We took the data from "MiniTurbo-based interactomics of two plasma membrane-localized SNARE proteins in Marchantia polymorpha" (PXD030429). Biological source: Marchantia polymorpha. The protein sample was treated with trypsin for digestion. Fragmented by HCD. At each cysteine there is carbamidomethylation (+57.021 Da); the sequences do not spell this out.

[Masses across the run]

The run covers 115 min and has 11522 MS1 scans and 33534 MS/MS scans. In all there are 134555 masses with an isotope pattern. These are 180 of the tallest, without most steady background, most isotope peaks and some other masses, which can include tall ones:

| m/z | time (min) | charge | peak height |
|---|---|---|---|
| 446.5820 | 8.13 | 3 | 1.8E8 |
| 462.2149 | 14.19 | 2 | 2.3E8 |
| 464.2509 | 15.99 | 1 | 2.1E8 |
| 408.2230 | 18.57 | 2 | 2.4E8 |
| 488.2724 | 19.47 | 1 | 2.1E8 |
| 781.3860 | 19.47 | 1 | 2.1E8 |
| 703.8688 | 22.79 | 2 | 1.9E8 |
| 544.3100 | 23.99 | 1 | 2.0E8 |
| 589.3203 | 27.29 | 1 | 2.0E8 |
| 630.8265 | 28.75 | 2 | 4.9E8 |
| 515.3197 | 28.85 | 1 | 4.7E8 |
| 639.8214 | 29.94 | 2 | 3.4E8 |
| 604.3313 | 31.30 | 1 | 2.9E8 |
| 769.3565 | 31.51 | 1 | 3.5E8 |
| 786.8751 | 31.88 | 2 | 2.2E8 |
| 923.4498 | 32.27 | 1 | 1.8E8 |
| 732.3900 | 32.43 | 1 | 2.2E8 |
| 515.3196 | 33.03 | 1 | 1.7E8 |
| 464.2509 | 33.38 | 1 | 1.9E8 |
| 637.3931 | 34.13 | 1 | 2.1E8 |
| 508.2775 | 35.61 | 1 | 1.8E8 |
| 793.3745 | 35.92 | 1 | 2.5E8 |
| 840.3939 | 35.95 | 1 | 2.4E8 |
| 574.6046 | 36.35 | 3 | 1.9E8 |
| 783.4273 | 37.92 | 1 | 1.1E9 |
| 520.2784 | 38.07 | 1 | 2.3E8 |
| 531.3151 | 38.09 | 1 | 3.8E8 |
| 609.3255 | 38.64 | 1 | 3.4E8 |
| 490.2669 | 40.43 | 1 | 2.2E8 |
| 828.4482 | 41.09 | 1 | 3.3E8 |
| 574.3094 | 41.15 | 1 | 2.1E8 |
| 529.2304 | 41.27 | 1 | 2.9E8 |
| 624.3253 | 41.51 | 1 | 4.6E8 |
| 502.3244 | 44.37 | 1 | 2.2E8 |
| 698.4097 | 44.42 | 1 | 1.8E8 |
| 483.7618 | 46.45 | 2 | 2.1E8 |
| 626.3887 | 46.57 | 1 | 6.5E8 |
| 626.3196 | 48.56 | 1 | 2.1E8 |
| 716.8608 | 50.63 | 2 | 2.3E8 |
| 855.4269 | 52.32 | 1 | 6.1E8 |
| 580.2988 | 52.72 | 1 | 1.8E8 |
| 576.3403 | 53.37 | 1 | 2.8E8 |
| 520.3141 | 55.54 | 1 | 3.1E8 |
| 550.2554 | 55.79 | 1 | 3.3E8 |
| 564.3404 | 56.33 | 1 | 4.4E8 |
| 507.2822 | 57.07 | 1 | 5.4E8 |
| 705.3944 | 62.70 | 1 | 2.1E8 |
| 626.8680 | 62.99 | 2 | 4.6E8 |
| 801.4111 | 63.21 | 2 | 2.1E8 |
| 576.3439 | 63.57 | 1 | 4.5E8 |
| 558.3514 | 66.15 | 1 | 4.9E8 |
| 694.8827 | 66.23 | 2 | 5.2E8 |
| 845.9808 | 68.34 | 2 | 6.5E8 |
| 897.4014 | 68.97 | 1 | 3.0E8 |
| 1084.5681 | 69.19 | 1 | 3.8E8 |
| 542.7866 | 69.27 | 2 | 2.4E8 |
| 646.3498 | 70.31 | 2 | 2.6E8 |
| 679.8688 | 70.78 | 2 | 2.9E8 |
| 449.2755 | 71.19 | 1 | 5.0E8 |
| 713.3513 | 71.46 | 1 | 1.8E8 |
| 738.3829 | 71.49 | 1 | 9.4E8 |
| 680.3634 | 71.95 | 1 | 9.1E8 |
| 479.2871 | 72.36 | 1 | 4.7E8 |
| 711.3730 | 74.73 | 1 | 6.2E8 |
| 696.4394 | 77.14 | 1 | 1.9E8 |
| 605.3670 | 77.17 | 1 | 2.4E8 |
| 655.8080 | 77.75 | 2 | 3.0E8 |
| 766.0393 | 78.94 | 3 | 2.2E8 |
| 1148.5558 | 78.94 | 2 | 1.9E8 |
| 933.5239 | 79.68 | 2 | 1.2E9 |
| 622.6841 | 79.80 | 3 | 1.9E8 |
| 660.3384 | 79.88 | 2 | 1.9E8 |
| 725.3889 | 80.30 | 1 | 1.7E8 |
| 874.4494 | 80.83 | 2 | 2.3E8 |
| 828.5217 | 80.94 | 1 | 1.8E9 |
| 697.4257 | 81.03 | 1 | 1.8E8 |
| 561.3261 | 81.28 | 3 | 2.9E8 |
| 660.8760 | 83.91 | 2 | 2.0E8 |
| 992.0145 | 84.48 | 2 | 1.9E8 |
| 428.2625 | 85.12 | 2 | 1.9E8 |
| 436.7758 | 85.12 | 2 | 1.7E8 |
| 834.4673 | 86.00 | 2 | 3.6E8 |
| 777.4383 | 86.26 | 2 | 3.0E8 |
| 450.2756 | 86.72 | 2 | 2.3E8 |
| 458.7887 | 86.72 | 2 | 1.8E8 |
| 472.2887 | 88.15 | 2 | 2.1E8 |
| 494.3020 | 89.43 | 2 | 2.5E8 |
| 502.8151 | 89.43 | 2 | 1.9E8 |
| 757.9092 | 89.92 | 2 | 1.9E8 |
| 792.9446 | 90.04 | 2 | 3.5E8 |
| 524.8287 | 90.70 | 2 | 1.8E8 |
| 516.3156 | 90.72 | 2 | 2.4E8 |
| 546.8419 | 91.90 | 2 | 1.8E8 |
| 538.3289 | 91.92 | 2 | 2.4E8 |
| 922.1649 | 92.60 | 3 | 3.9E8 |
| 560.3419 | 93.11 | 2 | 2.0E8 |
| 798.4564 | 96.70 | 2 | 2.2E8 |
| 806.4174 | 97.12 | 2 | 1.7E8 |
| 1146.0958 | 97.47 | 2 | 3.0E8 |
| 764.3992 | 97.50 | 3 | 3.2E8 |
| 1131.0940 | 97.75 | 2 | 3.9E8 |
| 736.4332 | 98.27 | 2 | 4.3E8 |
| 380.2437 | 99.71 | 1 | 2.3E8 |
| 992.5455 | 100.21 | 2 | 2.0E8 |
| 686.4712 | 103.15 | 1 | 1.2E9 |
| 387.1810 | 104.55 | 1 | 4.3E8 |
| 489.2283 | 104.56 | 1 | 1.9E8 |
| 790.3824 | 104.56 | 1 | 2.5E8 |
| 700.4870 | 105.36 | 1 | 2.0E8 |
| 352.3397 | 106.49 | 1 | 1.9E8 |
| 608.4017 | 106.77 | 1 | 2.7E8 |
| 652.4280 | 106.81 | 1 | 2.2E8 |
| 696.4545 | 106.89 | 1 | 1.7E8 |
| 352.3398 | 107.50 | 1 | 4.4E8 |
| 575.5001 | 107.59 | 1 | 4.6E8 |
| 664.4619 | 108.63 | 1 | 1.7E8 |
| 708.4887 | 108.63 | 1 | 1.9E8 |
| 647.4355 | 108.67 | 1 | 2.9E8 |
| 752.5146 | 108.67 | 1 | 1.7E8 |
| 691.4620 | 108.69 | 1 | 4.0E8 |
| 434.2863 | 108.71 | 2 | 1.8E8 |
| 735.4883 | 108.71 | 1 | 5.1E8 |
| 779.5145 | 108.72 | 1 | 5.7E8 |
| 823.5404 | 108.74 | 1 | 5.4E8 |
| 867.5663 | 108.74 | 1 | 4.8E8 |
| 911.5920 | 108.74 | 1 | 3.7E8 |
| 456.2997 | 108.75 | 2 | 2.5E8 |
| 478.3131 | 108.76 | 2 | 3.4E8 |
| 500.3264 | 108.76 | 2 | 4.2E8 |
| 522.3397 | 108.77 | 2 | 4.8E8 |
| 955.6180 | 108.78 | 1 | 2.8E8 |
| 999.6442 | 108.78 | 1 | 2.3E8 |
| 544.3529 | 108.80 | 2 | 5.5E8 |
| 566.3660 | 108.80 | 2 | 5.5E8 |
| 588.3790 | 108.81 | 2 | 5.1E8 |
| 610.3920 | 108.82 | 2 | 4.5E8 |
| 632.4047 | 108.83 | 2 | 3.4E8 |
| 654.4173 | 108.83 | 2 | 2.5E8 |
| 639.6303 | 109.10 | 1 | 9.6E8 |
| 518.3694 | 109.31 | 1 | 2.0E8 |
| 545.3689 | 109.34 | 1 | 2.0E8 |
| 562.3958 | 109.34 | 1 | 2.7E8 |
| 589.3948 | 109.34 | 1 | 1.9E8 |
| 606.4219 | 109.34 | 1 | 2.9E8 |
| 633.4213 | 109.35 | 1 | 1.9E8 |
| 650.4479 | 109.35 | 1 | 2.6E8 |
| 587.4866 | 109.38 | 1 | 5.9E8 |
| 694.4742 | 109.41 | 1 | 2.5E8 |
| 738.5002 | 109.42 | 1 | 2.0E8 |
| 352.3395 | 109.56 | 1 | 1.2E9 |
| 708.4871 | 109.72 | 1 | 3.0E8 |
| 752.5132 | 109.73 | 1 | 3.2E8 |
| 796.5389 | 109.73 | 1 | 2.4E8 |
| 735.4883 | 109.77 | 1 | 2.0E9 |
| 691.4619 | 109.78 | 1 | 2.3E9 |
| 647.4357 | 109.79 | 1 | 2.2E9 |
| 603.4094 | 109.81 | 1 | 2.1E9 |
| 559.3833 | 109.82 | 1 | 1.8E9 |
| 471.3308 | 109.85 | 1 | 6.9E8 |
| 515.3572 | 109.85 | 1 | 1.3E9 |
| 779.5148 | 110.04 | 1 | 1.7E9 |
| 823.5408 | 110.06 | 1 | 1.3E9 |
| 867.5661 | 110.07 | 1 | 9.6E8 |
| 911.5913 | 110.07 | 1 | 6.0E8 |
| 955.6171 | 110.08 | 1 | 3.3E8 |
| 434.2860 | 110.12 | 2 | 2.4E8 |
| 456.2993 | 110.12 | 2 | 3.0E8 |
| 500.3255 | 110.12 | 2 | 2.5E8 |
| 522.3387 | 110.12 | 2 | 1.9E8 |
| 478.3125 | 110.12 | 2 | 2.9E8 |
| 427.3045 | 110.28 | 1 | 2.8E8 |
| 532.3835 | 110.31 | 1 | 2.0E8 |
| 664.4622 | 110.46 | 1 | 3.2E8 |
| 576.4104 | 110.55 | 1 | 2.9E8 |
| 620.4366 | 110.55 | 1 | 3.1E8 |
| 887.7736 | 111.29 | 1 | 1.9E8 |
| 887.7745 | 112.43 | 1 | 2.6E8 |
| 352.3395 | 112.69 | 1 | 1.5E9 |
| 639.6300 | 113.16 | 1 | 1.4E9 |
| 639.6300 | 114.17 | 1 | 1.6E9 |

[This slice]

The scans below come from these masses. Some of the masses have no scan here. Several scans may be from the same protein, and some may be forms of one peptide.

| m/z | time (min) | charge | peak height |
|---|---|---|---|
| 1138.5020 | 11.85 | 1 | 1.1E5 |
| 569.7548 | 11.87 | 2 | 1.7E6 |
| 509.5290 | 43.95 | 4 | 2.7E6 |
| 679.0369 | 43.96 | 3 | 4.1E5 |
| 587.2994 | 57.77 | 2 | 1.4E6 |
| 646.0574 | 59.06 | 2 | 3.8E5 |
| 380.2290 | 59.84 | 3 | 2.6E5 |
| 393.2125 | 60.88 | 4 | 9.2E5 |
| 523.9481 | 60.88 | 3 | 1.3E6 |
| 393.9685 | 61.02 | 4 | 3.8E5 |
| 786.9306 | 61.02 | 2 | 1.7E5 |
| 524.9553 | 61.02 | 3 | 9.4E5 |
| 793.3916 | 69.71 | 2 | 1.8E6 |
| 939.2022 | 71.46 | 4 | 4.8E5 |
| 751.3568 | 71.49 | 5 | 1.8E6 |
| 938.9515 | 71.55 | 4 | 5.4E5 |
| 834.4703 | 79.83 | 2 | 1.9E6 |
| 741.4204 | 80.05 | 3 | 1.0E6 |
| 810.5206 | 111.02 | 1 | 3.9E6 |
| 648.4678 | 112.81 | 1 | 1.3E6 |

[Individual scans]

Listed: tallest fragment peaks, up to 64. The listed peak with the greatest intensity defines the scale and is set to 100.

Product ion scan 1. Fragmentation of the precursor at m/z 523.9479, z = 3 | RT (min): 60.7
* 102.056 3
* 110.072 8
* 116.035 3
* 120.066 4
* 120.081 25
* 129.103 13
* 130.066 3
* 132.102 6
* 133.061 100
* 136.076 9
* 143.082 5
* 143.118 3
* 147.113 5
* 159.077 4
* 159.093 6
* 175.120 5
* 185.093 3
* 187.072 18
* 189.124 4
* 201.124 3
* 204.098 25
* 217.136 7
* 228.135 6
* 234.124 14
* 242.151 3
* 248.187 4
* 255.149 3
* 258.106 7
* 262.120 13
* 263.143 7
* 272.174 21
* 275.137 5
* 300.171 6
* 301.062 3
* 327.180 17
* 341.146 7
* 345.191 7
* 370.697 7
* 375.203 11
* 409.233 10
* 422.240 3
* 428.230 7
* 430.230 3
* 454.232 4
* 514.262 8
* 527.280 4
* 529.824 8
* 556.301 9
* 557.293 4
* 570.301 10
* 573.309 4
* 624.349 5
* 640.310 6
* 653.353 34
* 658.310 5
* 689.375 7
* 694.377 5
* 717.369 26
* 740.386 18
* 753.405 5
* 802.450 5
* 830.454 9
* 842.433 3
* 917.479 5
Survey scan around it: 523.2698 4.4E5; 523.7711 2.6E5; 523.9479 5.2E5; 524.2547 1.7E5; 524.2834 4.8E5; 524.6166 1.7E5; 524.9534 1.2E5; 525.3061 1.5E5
Top hit: LRNEGFLSPFHPR
Posterior probability: 0.99
Assigned peaks: {"102.056": "imm(E)", "110.072": "imm(H)", "120.081": "imm(F)", "175.120": "y1", "255.149": "y2-NH3", "272.174": "y2", "327.180": "y5^2", "370.697": "y6^2", "409.233": "y3", "556.301": "y4", "570.301": "b5", "653.353": "y5", "689.375": "a6", "717.369": "b6", "740.386": "y6", "830.454": "b7", "917.479": "b8"}

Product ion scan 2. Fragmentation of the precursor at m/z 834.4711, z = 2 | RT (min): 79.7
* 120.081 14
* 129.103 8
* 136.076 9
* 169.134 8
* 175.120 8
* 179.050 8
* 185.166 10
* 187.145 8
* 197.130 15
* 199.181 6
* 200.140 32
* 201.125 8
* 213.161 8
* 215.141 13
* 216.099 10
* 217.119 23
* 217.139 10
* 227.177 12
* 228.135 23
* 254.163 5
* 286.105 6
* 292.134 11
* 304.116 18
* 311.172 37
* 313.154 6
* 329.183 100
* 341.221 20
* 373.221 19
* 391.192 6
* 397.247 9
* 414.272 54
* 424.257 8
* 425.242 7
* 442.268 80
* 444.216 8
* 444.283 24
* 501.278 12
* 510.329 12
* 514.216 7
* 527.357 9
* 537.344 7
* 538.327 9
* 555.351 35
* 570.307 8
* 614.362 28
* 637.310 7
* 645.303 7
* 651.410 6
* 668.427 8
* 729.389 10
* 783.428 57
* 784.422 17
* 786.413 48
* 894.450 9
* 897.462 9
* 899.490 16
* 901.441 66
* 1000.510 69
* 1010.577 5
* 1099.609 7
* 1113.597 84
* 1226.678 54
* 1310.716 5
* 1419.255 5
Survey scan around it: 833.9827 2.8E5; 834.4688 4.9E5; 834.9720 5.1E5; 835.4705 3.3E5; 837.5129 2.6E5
Top hit: LTNIILVDGDLQRPT
Posterior probability: 0.99
Assigned peaks: {"185.166": "internal LV-CO", "187.145": "a2", "197.130": "b2-H2O", "199.181": "internal II-CO", "200.140": "internal NI-CO", "213.161": "internal LV", "215.141": "b2", "216.099": "internal TN", "217.119": "y2", "227.177": "internal II", "228.135": "internal NI", "254.163": "internal RP", "311.172": "b3-H2O", "329.183": "b3", "341.221": "internal NII", "373.221": "y3", "414.272": "a4", "424.257": "b4-H2O", "425.242": "b4-NH3", "442.268": "b4", "501.278": "y4", "527.357": "a5", "537.344": "b5-H2O", "538.327": "b5-NH3", "555.351": "b5", "614.362": "y5", "651.410": "b6-NH3", "729.389": "y6", "786.413": "y7", "901.441": "y8", "1000.510": "y9", "1113.597": "y10", "1226.678": "y11"}

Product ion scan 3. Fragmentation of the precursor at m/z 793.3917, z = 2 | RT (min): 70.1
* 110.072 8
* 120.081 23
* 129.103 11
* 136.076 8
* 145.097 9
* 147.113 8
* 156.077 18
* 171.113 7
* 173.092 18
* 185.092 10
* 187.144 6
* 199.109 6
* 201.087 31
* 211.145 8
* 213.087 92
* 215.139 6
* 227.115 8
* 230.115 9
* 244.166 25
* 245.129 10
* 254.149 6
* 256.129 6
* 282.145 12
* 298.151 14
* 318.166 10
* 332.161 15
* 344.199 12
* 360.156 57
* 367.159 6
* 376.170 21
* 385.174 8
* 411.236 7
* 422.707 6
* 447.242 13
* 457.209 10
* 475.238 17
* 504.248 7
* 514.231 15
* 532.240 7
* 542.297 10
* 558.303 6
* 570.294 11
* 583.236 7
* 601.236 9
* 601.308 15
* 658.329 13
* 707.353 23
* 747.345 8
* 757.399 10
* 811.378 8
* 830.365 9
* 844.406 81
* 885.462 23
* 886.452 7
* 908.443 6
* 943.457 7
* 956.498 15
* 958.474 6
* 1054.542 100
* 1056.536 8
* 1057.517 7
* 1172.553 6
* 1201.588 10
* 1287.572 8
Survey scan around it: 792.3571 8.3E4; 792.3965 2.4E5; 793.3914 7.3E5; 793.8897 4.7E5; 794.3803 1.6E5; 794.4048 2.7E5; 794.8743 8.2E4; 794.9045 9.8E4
Top hit: ATPDFPLPGTESEPK
Posterior probability: 0.99
Assigned peaks: {"120.081": "imm(F)", "129.103": "y1-H2O", "145.097": "a2", "147.113": "y1", "173.092": "b2", "244.166": "y2", "256.129": "internal PGT", "360.156": "internal PDF", "367.159": "b4-H2O", "385.174": "b4", "422.707": "y8^2", "457.209": "internal PDFP", "504.248": "a5", "514.231": "b5-H2O", "532.240": "b5", "570.294": "internal PDFPL", "601.308": "y11^2", "707.353": "y13^2", "747.345": "y7", "844.406": "y8", "1054.542": "y10"}

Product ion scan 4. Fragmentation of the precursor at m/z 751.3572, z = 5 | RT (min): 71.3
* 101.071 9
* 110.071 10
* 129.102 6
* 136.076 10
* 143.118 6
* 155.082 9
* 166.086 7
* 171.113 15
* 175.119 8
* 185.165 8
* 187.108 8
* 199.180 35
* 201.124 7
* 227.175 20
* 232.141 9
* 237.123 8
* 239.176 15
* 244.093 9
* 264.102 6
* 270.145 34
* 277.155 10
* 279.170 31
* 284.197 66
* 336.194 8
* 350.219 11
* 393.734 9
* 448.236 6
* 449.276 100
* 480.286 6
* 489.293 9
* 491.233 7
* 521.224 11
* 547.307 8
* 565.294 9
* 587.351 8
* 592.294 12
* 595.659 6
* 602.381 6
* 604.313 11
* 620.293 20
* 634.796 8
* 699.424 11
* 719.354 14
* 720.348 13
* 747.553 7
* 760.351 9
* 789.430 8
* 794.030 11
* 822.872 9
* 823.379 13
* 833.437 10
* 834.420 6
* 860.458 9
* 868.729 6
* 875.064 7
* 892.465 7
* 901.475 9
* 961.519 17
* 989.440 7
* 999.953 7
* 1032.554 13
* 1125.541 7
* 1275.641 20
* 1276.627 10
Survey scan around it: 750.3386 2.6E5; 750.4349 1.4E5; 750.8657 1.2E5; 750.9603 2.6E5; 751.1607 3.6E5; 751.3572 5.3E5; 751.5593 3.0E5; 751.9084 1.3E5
Top hit: SDISVDTASRPERDDPSGLHDAGVGSPMDSPIWKR picked at isotope +2
Posterior probability: 0.90
Assigned peaks: {"110.071": "imm(H)", "175.119": "y1", "350.219": "y5^2", "393.734": "y6^2", "489.293": "y3", "565.294": "y9^2", "602.381": "y4", "699.424": "y5", "747.553": "precursor-NH3^5", "822.872": "b15^2", "823.379": "b15^2 M+1", "901.475": "y7", "999.953": "b19^2"}

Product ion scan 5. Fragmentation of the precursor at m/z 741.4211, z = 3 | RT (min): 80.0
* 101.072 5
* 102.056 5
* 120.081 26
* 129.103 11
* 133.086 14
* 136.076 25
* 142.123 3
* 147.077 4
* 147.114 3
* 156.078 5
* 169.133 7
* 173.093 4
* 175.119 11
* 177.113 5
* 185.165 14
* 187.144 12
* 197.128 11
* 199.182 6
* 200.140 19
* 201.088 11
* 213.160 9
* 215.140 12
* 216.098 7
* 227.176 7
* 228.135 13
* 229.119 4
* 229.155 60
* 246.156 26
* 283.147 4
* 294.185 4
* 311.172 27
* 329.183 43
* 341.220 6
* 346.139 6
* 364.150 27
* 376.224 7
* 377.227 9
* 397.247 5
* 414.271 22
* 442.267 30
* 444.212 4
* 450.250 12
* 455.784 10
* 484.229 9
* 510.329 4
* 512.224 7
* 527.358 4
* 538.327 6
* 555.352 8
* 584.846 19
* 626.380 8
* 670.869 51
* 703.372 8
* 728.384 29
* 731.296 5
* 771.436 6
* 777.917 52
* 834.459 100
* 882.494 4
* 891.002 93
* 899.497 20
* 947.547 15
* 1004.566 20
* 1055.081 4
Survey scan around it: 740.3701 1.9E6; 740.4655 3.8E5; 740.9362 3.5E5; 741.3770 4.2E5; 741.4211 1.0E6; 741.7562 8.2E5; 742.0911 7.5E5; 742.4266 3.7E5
Against scan 2, this peptide measures about 554.31 Da heavier. The peaks in common include that scan's b2, b3, b4 and b5. Moved by the same mass: that scan's y2 to 771.436 (y7 here).
Top hit: LTNIILVDGDLQRPTVVEAR
Posterior probability: 0.99
Assigned peaks: {"101.072": "imm(Q)", "102.056": "imm(E)", "173.093": "internal EA-CO", "175.119": "y1", "185.165": "internal LV-CO", "187.144": "a2", "197.128": "b2-H2O", "199.182": "internal II-CO", "200.140": "internal NI-CO", "201.088": "internal EA", "213.160": "internal LV", "215.140": "b2", "216.098": "internal TN", "227.176": "internal II", "228.135": "internal NI", "229.119": "internal DL", "246.156": "y2", "311.172": "b3-H2O", "329.183": "b3", "341.220": "internal NII", "397.247": "internal PTVV", "414.271": "a4", "442.267": "b4", "527.358": "a5", "538.327": "b5-NH3", "555.352": "b5", "584.846": "y10^2", "670.869": "y12^2", "728.384": "y13^2", "771.436": "y7", "777.917": "y14^2", "834.459": "y15^2", "882.494": "y16-NH3^2", "891.002": "y16^2", "947.547": "y17^2", "1004.566": "y18^2", "1055.081": "y19^2"}

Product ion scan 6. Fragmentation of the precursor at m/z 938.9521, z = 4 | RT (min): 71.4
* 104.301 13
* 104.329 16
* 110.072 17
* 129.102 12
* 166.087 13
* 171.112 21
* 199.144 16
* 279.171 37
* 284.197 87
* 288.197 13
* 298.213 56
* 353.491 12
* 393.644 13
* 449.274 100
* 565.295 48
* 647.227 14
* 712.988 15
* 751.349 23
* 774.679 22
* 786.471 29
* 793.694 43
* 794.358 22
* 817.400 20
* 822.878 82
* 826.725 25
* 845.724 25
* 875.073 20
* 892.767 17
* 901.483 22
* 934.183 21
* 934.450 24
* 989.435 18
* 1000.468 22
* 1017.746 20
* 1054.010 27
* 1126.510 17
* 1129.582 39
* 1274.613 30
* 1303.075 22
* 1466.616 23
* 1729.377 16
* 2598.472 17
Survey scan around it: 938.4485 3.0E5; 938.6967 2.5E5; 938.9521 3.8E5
Top hit: SDISVDTASRPERDDPSGLHDAGVGSPMDSPIWKR picked at isotope +2
Posterior probability: 0.60
Assigned peaks: {"110.072": "imm(H)", "565.295": "y9^2", "774.679": "b22^3", "786.471": "y6", "793.694": "b23^3", "822.878": "b15^2", "826.725": "b24^3", "845.724": "b25^3", "901.483": "y7", "934.183": "precursor-NH3^4", "1054.010": "y20^2", "1129.582": "y9", "1303.075": "b26-NH3^2"}

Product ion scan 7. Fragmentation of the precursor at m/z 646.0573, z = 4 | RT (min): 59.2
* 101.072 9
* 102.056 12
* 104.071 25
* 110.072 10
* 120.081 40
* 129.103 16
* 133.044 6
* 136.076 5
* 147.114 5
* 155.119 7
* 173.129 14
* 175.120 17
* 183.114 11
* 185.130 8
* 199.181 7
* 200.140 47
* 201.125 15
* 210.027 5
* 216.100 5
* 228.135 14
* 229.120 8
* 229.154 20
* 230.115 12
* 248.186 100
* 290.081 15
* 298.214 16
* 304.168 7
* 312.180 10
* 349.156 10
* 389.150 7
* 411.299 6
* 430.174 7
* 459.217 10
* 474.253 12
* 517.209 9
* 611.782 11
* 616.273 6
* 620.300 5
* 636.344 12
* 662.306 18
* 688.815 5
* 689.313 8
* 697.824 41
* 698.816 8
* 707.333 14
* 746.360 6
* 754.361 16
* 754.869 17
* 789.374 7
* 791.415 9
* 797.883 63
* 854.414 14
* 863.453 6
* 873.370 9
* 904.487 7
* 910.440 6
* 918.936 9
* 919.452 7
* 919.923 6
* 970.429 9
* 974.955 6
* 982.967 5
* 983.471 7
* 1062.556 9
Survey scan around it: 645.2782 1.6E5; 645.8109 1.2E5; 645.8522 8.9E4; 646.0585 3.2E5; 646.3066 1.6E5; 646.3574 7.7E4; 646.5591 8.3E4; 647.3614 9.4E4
Top hit: NICEVQEISIATCDNVHREHR picked at isotope +1
Posterior probability: 0.98
Assigned peaks: {"101.072": "imm(Q)", "102.056": "imm(E)", "110.072": "imm(H)", "133.044": "imm(C(cam))", "175.120": "y1", "200.140": "a2", "228.135": "b2", "312.180": "y2", "389.150": "internal CEV", "474.253": "y7^2", "517.209": "b4", "611.782": "y9^2", "616.273": "b5", "662.306": "y10^2", "688.815": "y11-H2O^2", "689.313": "y11-NH3^2", "697.824": "y11^2", "754.361": "y12^2", "754.869": "y12^2 M+1", "789.374": "y13-NH3^2", "797.883": "y13^2", "854.414": "y14^2", "873.370": "b7", "910.440": "y15-NH3^2", "918.936": "y15^2", "982.967": "y16^2", "983.471": "y16^2 M+1"}

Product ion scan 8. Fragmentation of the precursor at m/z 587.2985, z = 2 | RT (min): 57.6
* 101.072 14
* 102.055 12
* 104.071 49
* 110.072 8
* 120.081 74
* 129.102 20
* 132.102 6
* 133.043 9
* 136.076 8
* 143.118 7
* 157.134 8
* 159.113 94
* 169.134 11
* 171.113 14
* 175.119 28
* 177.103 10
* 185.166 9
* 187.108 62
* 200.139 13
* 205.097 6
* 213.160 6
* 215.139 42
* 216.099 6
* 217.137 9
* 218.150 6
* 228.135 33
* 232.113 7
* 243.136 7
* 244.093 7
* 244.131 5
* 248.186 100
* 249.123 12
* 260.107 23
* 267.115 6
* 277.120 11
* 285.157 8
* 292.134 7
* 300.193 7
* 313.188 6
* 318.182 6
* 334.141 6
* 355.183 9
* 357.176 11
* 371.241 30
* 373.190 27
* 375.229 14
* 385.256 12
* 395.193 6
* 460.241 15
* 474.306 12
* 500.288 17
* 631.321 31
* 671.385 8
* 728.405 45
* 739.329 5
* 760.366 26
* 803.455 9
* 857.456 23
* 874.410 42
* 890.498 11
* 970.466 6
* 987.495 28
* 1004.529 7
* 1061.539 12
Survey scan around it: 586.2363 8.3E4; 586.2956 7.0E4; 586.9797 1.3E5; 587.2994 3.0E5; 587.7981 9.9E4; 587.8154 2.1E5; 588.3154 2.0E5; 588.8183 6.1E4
Top hit: SVLNEMEPVR
Posterior probability: 0.99
Assigned peaks: {"102.055": "imm(E)", "159.113": "a2", "175.119": "y1", "187.108": "b2", "300.193": "b3", "357.176": "internal LNE", "371.241": "y3", "500.288": "y4", "631.321": "y5", "760.366": "y6", "874.410": "y7", "970.466": "y8-NH3", "987.495": "y8"}

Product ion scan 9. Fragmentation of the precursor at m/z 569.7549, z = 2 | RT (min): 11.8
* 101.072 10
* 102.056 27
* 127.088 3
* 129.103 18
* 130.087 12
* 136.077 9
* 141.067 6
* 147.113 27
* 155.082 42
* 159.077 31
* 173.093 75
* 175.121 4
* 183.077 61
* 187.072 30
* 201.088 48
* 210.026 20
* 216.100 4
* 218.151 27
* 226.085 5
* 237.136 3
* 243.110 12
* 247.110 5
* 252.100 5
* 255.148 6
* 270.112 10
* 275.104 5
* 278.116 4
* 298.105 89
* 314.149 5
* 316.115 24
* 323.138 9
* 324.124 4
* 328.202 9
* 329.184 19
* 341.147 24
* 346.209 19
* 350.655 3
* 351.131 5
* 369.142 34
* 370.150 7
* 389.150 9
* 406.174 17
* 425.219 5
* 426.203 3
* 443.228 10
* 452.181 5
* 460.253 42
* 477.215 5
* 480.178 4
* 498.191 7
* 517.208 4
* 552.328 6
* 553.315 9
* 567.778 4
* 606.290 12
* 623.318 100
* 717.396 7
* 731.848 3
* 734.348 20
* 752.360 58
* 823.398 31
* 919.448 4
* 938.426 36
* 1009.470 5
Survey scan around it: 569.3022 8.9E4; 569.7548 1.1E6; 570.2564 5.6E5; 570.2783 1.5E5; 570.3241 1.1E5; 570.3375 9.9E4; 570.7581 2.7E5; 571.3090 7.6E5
Top hit: EADAEYNQAK
Posterior probability: 0.99
Assigned peaks: {"101.072": "imm(Q)", "102.056": "a1", "129.103": "y1-H2O", "130.087": "y1-NH3", "136.077": "imm(Y)", "147.113": "y1", "159.077": "internal AD-CO", "173.093": "a2", "183.077": "b2-H2O", "187.072": "internal AD", "201.088": "b2", "218.151": "y2", "243.110": "internal NQ", "278.116": "internal YN", "298.105": "b3-H2O", "314.149": "internal NQA", "316.115": "b3", "328.202": "y3-H2O", "329.184": "y3-NH3", "346.209": "y3", "369.142": "b4-H2O", "406.174": "internal YNQ", "443.228": "y4-NH3", "460.253": "y4", "498.191": "b5-H2O", "606.290": "y5-NH3", "623.318": "y5", "734.348": "y6-H2O", "752.360": "y6", "823.398": "y7", "938.426": "y8", "1009.470": "y9"}

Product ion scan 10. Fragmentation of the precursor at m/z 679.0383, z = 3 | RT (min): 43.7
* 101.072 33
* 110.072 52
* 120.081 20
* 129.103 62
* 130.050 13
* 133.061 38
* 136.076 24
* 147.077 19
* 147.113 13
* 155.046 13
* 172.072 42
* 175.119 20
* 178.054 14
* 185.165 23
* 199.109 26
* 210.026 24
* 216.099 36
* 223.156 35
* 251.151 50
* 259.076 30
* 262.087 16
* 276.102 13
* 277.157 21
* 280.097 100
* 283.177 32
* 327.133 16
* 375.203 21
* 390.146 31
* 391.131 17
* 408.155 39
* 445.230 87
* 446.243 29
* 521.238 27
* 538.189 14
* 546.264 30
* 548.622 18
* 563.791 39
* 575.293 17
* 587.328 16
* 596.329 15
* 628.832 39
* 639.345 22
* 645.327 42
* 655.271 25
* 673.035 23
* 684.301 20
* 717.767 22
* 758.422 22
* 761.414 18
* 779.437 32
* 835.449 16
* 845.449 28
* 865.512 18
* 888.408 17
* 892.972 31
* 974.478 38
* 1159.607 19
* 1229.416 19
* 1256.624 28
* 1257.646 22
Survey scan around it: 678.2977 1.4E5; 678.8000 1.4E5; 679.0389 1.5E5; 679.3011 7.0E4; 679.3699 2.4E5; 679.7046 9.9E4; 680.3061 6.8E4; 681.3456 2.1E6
Top hit: HLDKATLPGKESIVAEGNR
Posterior probability: 0.99
Assigned peaks: {"110.072": "imm(H)", "175.119": "y1", "223.156": "a2", "251.151": "b2", "283.177": "internal PGK", "546.264": "y5", "587.328": "b11-NH3^2", "628.832": "y12^2", "639.345": "b12^2", "645.327": "y6", "673.035": "precursor-H2O^3", "758.422": "y7", "779.437": "b7", "835.449": "y16^2", "845.449": "y8", "892.972": "y17^2", "974.478": "y9", "1159.607": "y11"}

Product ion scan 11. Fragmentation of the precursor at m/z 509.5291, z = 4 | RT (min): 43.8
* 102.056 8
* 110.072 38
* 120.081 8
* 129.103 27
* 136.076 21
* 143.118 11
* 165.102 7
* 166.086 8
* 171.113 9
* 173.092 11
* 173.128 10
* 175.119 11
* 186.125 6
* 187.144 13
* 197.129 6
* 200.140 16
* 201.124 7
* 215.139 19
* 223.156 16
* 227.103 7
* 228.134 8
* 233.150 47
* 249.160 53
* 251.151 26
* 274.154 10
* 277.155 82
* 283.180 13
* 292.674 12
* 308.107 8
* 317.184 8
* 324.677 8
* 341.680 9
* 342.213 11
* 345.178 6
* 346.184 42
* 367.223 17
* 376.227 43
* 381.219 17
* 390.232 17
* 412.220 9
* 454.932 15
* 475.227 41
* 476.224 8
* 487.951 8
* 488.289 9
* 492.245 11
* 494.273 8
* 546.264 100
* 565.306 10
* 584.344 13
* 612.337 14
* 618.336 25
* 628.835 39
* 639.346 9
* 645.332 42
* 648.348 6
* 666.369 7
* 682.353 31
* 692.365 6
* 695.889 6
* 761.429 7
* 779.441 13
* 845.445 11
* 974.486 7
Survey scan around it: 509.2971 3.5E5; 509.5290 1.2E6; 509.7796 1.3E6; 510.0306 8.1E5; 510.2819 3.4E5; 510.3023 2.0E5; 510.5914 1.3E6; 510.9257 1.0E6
The same neutral mass as scan 10, at another charge and at about the same time. The peaks in common include that scan's b7, b12^2, y1, y5, y6, y8, y9 and y12^2.
Top hit: HLDKATLPGKESIVAEGNR
Posterior probability: 0.99
Assigned peaks: {"102.056": "imm(E)", "110.072": "imm(H)", "143.118": "internal VA-CO", "171.113": "internal VA", "173.092": "internal AT", "173.128": "internal SI-CO", "175.119": "y1", "186.125": "internal GK", "187.144": "internal TL-CO", "197.129": "internal TL-H2O", "200.140": "internal KA", "201.124": "internal SI", "215.139": "internal TL", "223.156": "a2", "251.151": "b2", "274.154": "b5-H2O^2", "324.677": "b6-H2O^2", "345.178": "internal KES", "346.184": "y3", "381.219": "b7-H2O^2", "412.220": "internal PGKE", "475.227": "y4", "494.273": "b4", "546.264": "y5", "565.306": "b5", "612.337": "internal PGKESI", "628.835": "y12^2", "639.346": "b12^2", "645.332": "y6", "648.348": "b6-H2O", "695.889": "b13^2", "761.429": "b7-H2O", "779.441": "b7", "845.445": "y8", "974.486": "y9"}

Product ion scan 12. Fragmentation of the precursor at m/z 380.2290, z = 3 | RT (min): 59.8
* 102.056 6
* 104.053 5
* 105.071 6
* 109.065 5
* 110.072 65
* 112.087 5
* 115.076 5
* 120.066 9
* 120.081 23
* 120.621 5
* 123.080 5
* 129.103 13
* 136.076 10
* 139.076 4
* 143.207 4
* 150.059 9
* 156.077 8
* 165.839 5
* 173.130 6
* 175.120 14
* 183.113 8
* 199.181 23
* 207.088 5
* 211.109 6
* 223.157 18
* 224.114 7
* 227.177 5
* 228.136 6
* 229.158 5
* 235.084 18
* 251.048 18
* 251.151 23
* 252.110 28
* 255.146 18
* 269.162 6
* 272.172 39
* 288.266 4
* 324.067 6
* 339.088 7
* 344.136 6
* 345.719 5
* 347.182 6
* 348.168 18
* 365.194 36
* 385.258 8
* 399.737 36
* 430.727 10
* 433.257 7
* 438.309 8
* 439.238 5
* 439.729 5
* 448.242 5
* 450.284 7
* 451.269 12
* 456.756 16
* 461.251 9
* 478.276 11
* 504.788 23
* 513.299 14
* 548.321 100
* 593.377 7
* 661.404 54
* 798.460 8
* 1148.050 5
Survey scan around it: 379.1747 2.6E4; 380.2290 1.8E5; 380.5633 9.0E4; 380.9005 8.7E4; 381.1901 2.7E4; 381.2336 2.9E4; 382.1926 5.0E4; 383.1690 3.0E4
Top hit: ILNHIYIPR
Posterior probability: 0.99
Assigned peaks: {"110.072": "imm(H)", "112.087": "imm(R-NH3)", "136.076": "imm(Y)", "175.120": "y1", "199.181": "a2", "223.157": "internal HI-CO", "224.114": "internal NH-CO", "227.177": "b2", "228.136": "internal LN", "251.151": "internal HI", "252.110": "internal NH", "255.146": "y2-NH3", "272.172": "y2", "365.194": "internal LNH", "385.258": "y3", "399.737": "y6^2", "448.242": "y7-NH3^2", "450.284": "a4", "456.756": "y7^2", "461.251": "b4-NH3", "478.276": "b4", "504.788": "y8-NH3^2", "513.299": "y8^2", "548.321": "y4", "661.404": "y5", "798.460": "y6"}

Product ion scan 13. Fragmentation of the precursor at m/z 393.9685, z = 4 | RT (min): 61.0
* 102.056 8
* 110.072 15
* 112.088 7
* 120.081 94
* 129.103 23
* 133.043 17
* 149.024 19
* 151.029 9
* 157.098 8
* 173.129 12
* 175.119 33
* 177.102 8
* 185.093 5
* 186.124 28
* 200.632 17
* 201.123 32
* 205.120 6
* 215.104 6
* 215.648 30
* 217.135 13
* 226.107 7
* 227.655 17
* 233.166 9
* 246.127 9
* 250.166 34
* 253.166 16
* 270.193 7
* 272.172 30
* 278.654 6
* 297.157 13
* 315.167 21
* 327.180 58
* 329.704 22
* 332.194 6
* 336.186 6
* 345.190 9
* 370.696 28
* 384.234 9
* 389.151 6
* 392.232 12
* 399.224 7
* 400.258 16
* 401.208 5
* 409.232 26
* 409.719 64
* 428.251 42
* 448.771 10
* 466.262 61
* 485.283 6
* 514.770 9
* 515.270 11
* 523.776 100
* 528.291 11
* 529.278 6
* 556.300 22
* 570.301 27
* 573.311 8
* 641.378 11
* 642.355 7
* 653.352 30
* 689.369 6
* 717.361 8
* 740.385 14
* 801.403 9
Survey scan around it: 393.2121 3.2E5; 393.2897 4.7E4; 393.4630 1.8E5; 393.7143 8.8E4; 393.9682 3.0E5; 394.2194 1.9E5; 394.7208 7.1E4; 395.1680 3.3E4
Top hit: LRNEGFLSPFHPR picked at isotope +3
Posterior probability: 0.90
Assigned peaks: {"102.056": "imm(E)", "110.072": "imm(H)", "112.088": "imm(R-NH3)", "120.081": "imm(F)", "175.119": "y1", "205.120": "y3^2", "253.166": "b2-NH3", "270.193": "b2", "272.172": "y2", "278.654": "y4^2", "327.180": "y5^2", "370.696": "y6^2", "384.234": "b3", "409.232": "y3", "529.278": "y9^2", "556.300": "y4", "570.301": "b5", "653.352": "y5", "740.385": "y6"}

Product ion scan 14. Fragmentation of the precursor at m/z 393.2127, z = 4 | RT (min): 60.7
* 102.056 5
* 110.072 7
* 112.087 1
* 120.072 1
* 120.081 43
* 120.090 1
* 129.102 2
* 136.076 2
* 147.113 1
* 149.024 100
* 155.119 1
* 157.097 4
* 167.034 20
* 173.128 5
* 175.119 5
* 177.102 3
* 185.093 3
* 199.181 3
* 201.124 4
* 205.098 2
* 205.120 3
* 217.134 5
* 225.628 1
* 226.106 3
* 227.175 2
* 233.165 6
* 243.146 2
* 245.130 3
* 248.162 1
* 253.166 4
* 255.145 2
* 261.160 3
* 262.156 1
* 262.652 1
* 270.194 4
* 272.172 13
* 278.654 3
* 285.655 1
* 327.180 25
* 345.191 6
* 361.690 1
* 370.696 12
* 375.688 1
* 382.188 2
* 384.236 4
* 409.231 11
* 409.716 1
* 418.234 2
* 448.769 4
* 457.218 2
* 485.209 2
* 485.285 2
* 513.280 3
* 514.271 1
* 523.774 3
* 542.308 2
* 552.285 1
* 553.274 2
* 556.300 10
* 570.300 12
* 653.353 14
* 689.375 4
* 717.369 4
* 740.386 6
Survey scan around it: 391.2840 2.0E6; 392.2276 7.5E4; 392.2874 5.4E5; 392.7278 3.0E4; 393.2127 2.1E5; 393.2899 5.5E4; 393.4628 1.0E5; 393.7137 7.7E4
The same neutral mass as scan 1, at another charge and at about the same time. Recurring here: scan 1's y1, y2, y3, y4, y5, y5^2, y6 and y6^2.
Top hit: LRNEGFLSPFHPR
Posterior probability: 0.99
Assigned peaks: {"102.056": "imm(E)", "110.072": "imm(H)", "112.087": "imm(R-NH3)", "120.081": "imm(F)", "157.097": "internal SP-CO", "173.128": "internal LS-CO", "175.119": "y1", "177.102": "internal GF-CO", "185.093": "internal SP", "201.124": "internal LS", "205.098": "internal GF", "205.120": "y3^2", "217.134": "internal PF-CO", "233.165": "internal FL-CO", "245.130": "internal PF", "253.166": "b2-NH3", "255.145": "y2-NH3", "261.160": "internal FL", "270.194": "b2", "272.172": "y2", "278.654": "y4^2", "285.655": "b5^2", "327.180": "y5^2", "361.690": "y6-H2O^2", "370.696": "y6^2", "382.188": "internal PFH", "384.236": "b3", "409.231": "y3", "418.234": "y7-H2O^2", "457.218": "internal RNEG", "485.285": "a4", "513.280": "b4", "542.308": "a5", "552.285": "b5-H2O", "553.274": "b5-NH3", "556.300": "y4", "570.300": "b5", "653.353": "y5", "689.375": "a6", "717.369": "b6", "740.386": "y6"}

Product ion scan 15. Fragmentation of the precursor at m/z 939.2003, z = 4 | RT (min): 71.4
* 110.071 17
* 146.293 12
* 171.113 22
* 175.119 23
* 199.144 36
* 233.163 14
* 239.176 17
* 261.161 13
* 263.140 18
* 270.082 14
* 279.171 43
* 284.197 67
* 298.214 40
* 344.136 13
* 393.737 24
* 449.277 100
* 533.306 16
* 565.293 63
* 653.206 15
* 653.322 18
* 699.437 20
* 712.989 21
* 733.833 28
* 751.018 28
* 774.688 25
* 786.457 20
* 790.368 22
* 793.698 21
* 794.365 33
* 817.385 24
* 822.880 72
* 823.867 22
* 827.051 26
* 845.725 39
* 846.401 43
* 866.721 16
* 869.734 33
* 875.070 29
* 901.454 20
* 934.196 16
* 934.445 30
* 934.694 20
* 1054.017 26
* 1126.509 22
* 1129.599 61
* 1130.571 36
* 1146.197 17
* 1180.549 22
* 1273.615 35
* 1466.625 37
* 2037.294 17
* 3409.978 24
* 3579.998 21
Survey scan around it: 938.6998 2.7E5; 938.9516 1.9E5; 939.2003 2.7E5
Top hit: SDISVDTASRPERDDPSGLHDAGVGSPMDSPIWKR picked at isotope +3
Posterior probability: 0.90
Assigned peaks: {"110.071": "imm(H)", "175.119": "y1", "393.737": "y6^2", "565.293": "y9^2", "699.437": "y5", "751.018": "b21^3", "774.688": "b22^3", "786.457": "y6", "793.698": "b23^3", "822.880": "b15^2", "845.725": "b25^3", "934.196": "precursor-NH3^4", "934.445": "precursor-NH3^4 M+1", "934.694": "precursor-NH3^4 M+2", "1054.017": "y20^2", "1129.599": "y9", "1273.615": "y11"}

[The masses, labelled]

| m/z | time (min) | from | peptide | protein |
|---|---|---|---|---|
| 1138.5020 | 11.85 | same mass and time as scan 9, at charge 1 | EADAEYNQAK | Uncharacterized protein (A0AAF6B6J3) |
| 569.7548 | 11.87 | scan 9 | EADAEYNQAK | Uncharacterized protein (A0AAF6B6J3) |
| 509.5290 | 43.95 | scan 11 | HLDKATLPGKESIVAEGNR | Uncharacterized protein (A0AAF6B6J3) |
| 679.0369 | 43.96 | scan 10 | HLDKATLPGKESIVAEGNR | Uncharacterized protein (A0AAF6B6J3) |
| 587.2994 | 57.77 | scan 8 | SVLNEMEPVR | Uncharacterized protein (A0AAF6B6J3) |
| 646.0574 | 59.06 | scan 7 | NICEVQEISIATCDNVHREHR picked at isotope +1 | Uncharacterized protein (A0AAF6B6J3) |
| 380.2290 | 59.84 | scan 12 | ILNHIYIPR | Uncharacterized protein (A0AAF6B6J3) |
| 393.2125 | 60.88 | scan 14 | LRNEGFLSPFHPR | Uncharacterized protein (A0AAF6B6J3) |
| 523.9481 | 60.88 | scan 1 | LRNEGFLSPFHPR | Uncharacterized protein (A0AAF6B6J3) |
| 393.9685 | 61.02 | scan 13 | LRNEGFLSPFHPR picked at isotope +3 | Uncharacterized protein (A0AAF6B6J3) |
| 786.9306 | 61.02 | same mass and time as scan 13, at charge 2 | LRNEGFLSPFHPR picked at isotope +3 | Uncharacterized protein (A0AAF6B6J3) |
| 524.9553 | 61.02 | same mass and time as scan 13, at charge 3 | LRNEGFLSPFHPR picked at isotope +3 | Uncharacterized protein (A0AAF6B6J3) |
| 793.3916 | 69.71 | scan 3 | ATPDFPLPGTESEPK | Uncharacterized protein (A0AAF6B6J3) |
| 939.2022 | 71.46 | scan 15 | SDISVDTASRPERDDPSGLHDAGVGSPMDSPIWKR picked at isotope +3 | Uncharacterized protein (A0AAF6B6J3) |
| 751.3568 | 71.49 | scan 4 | SDISVDTASRPERDDPSGLHDAGVGSPMDSPIWKR picked at isotope +2 | Uncharacterized protein (A0AAF6B6J3) |
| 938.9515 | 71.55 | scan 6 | SDISVDTASRPERDDPSGLHDAGVGSPMDSPIWKR picked at isotope +2 (uncertain) | Uncharacterized protein (A0AAF6B6J3), if the peptide is right |
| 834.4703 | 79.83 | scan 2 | LTNIILVDGDLQRPT | Uncharacterized protein (A0AAF6B6J3) |
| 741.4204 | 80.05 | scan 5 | LTNIILVDGDLQRPTVVEAR | Uncharacterized protein (A0AAF6B6J3) |
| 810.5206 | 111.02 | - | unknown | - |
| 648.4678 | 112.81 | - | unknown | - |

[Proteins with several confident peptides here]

- Scans 1, 2, 3, 4, 5, 7, 8, 9, 10, 11, 12, 13, 14 and 15: 10 peptides of Uncharacterized protein (Mp_4g05140, A0AAF6B6J3). These scans cover residues 20-54, 299-311, 406-415, 420-440, 618-636, 774-788, 808-826 and 841-860 of its 1420 residues. Scan 6 may belong here too.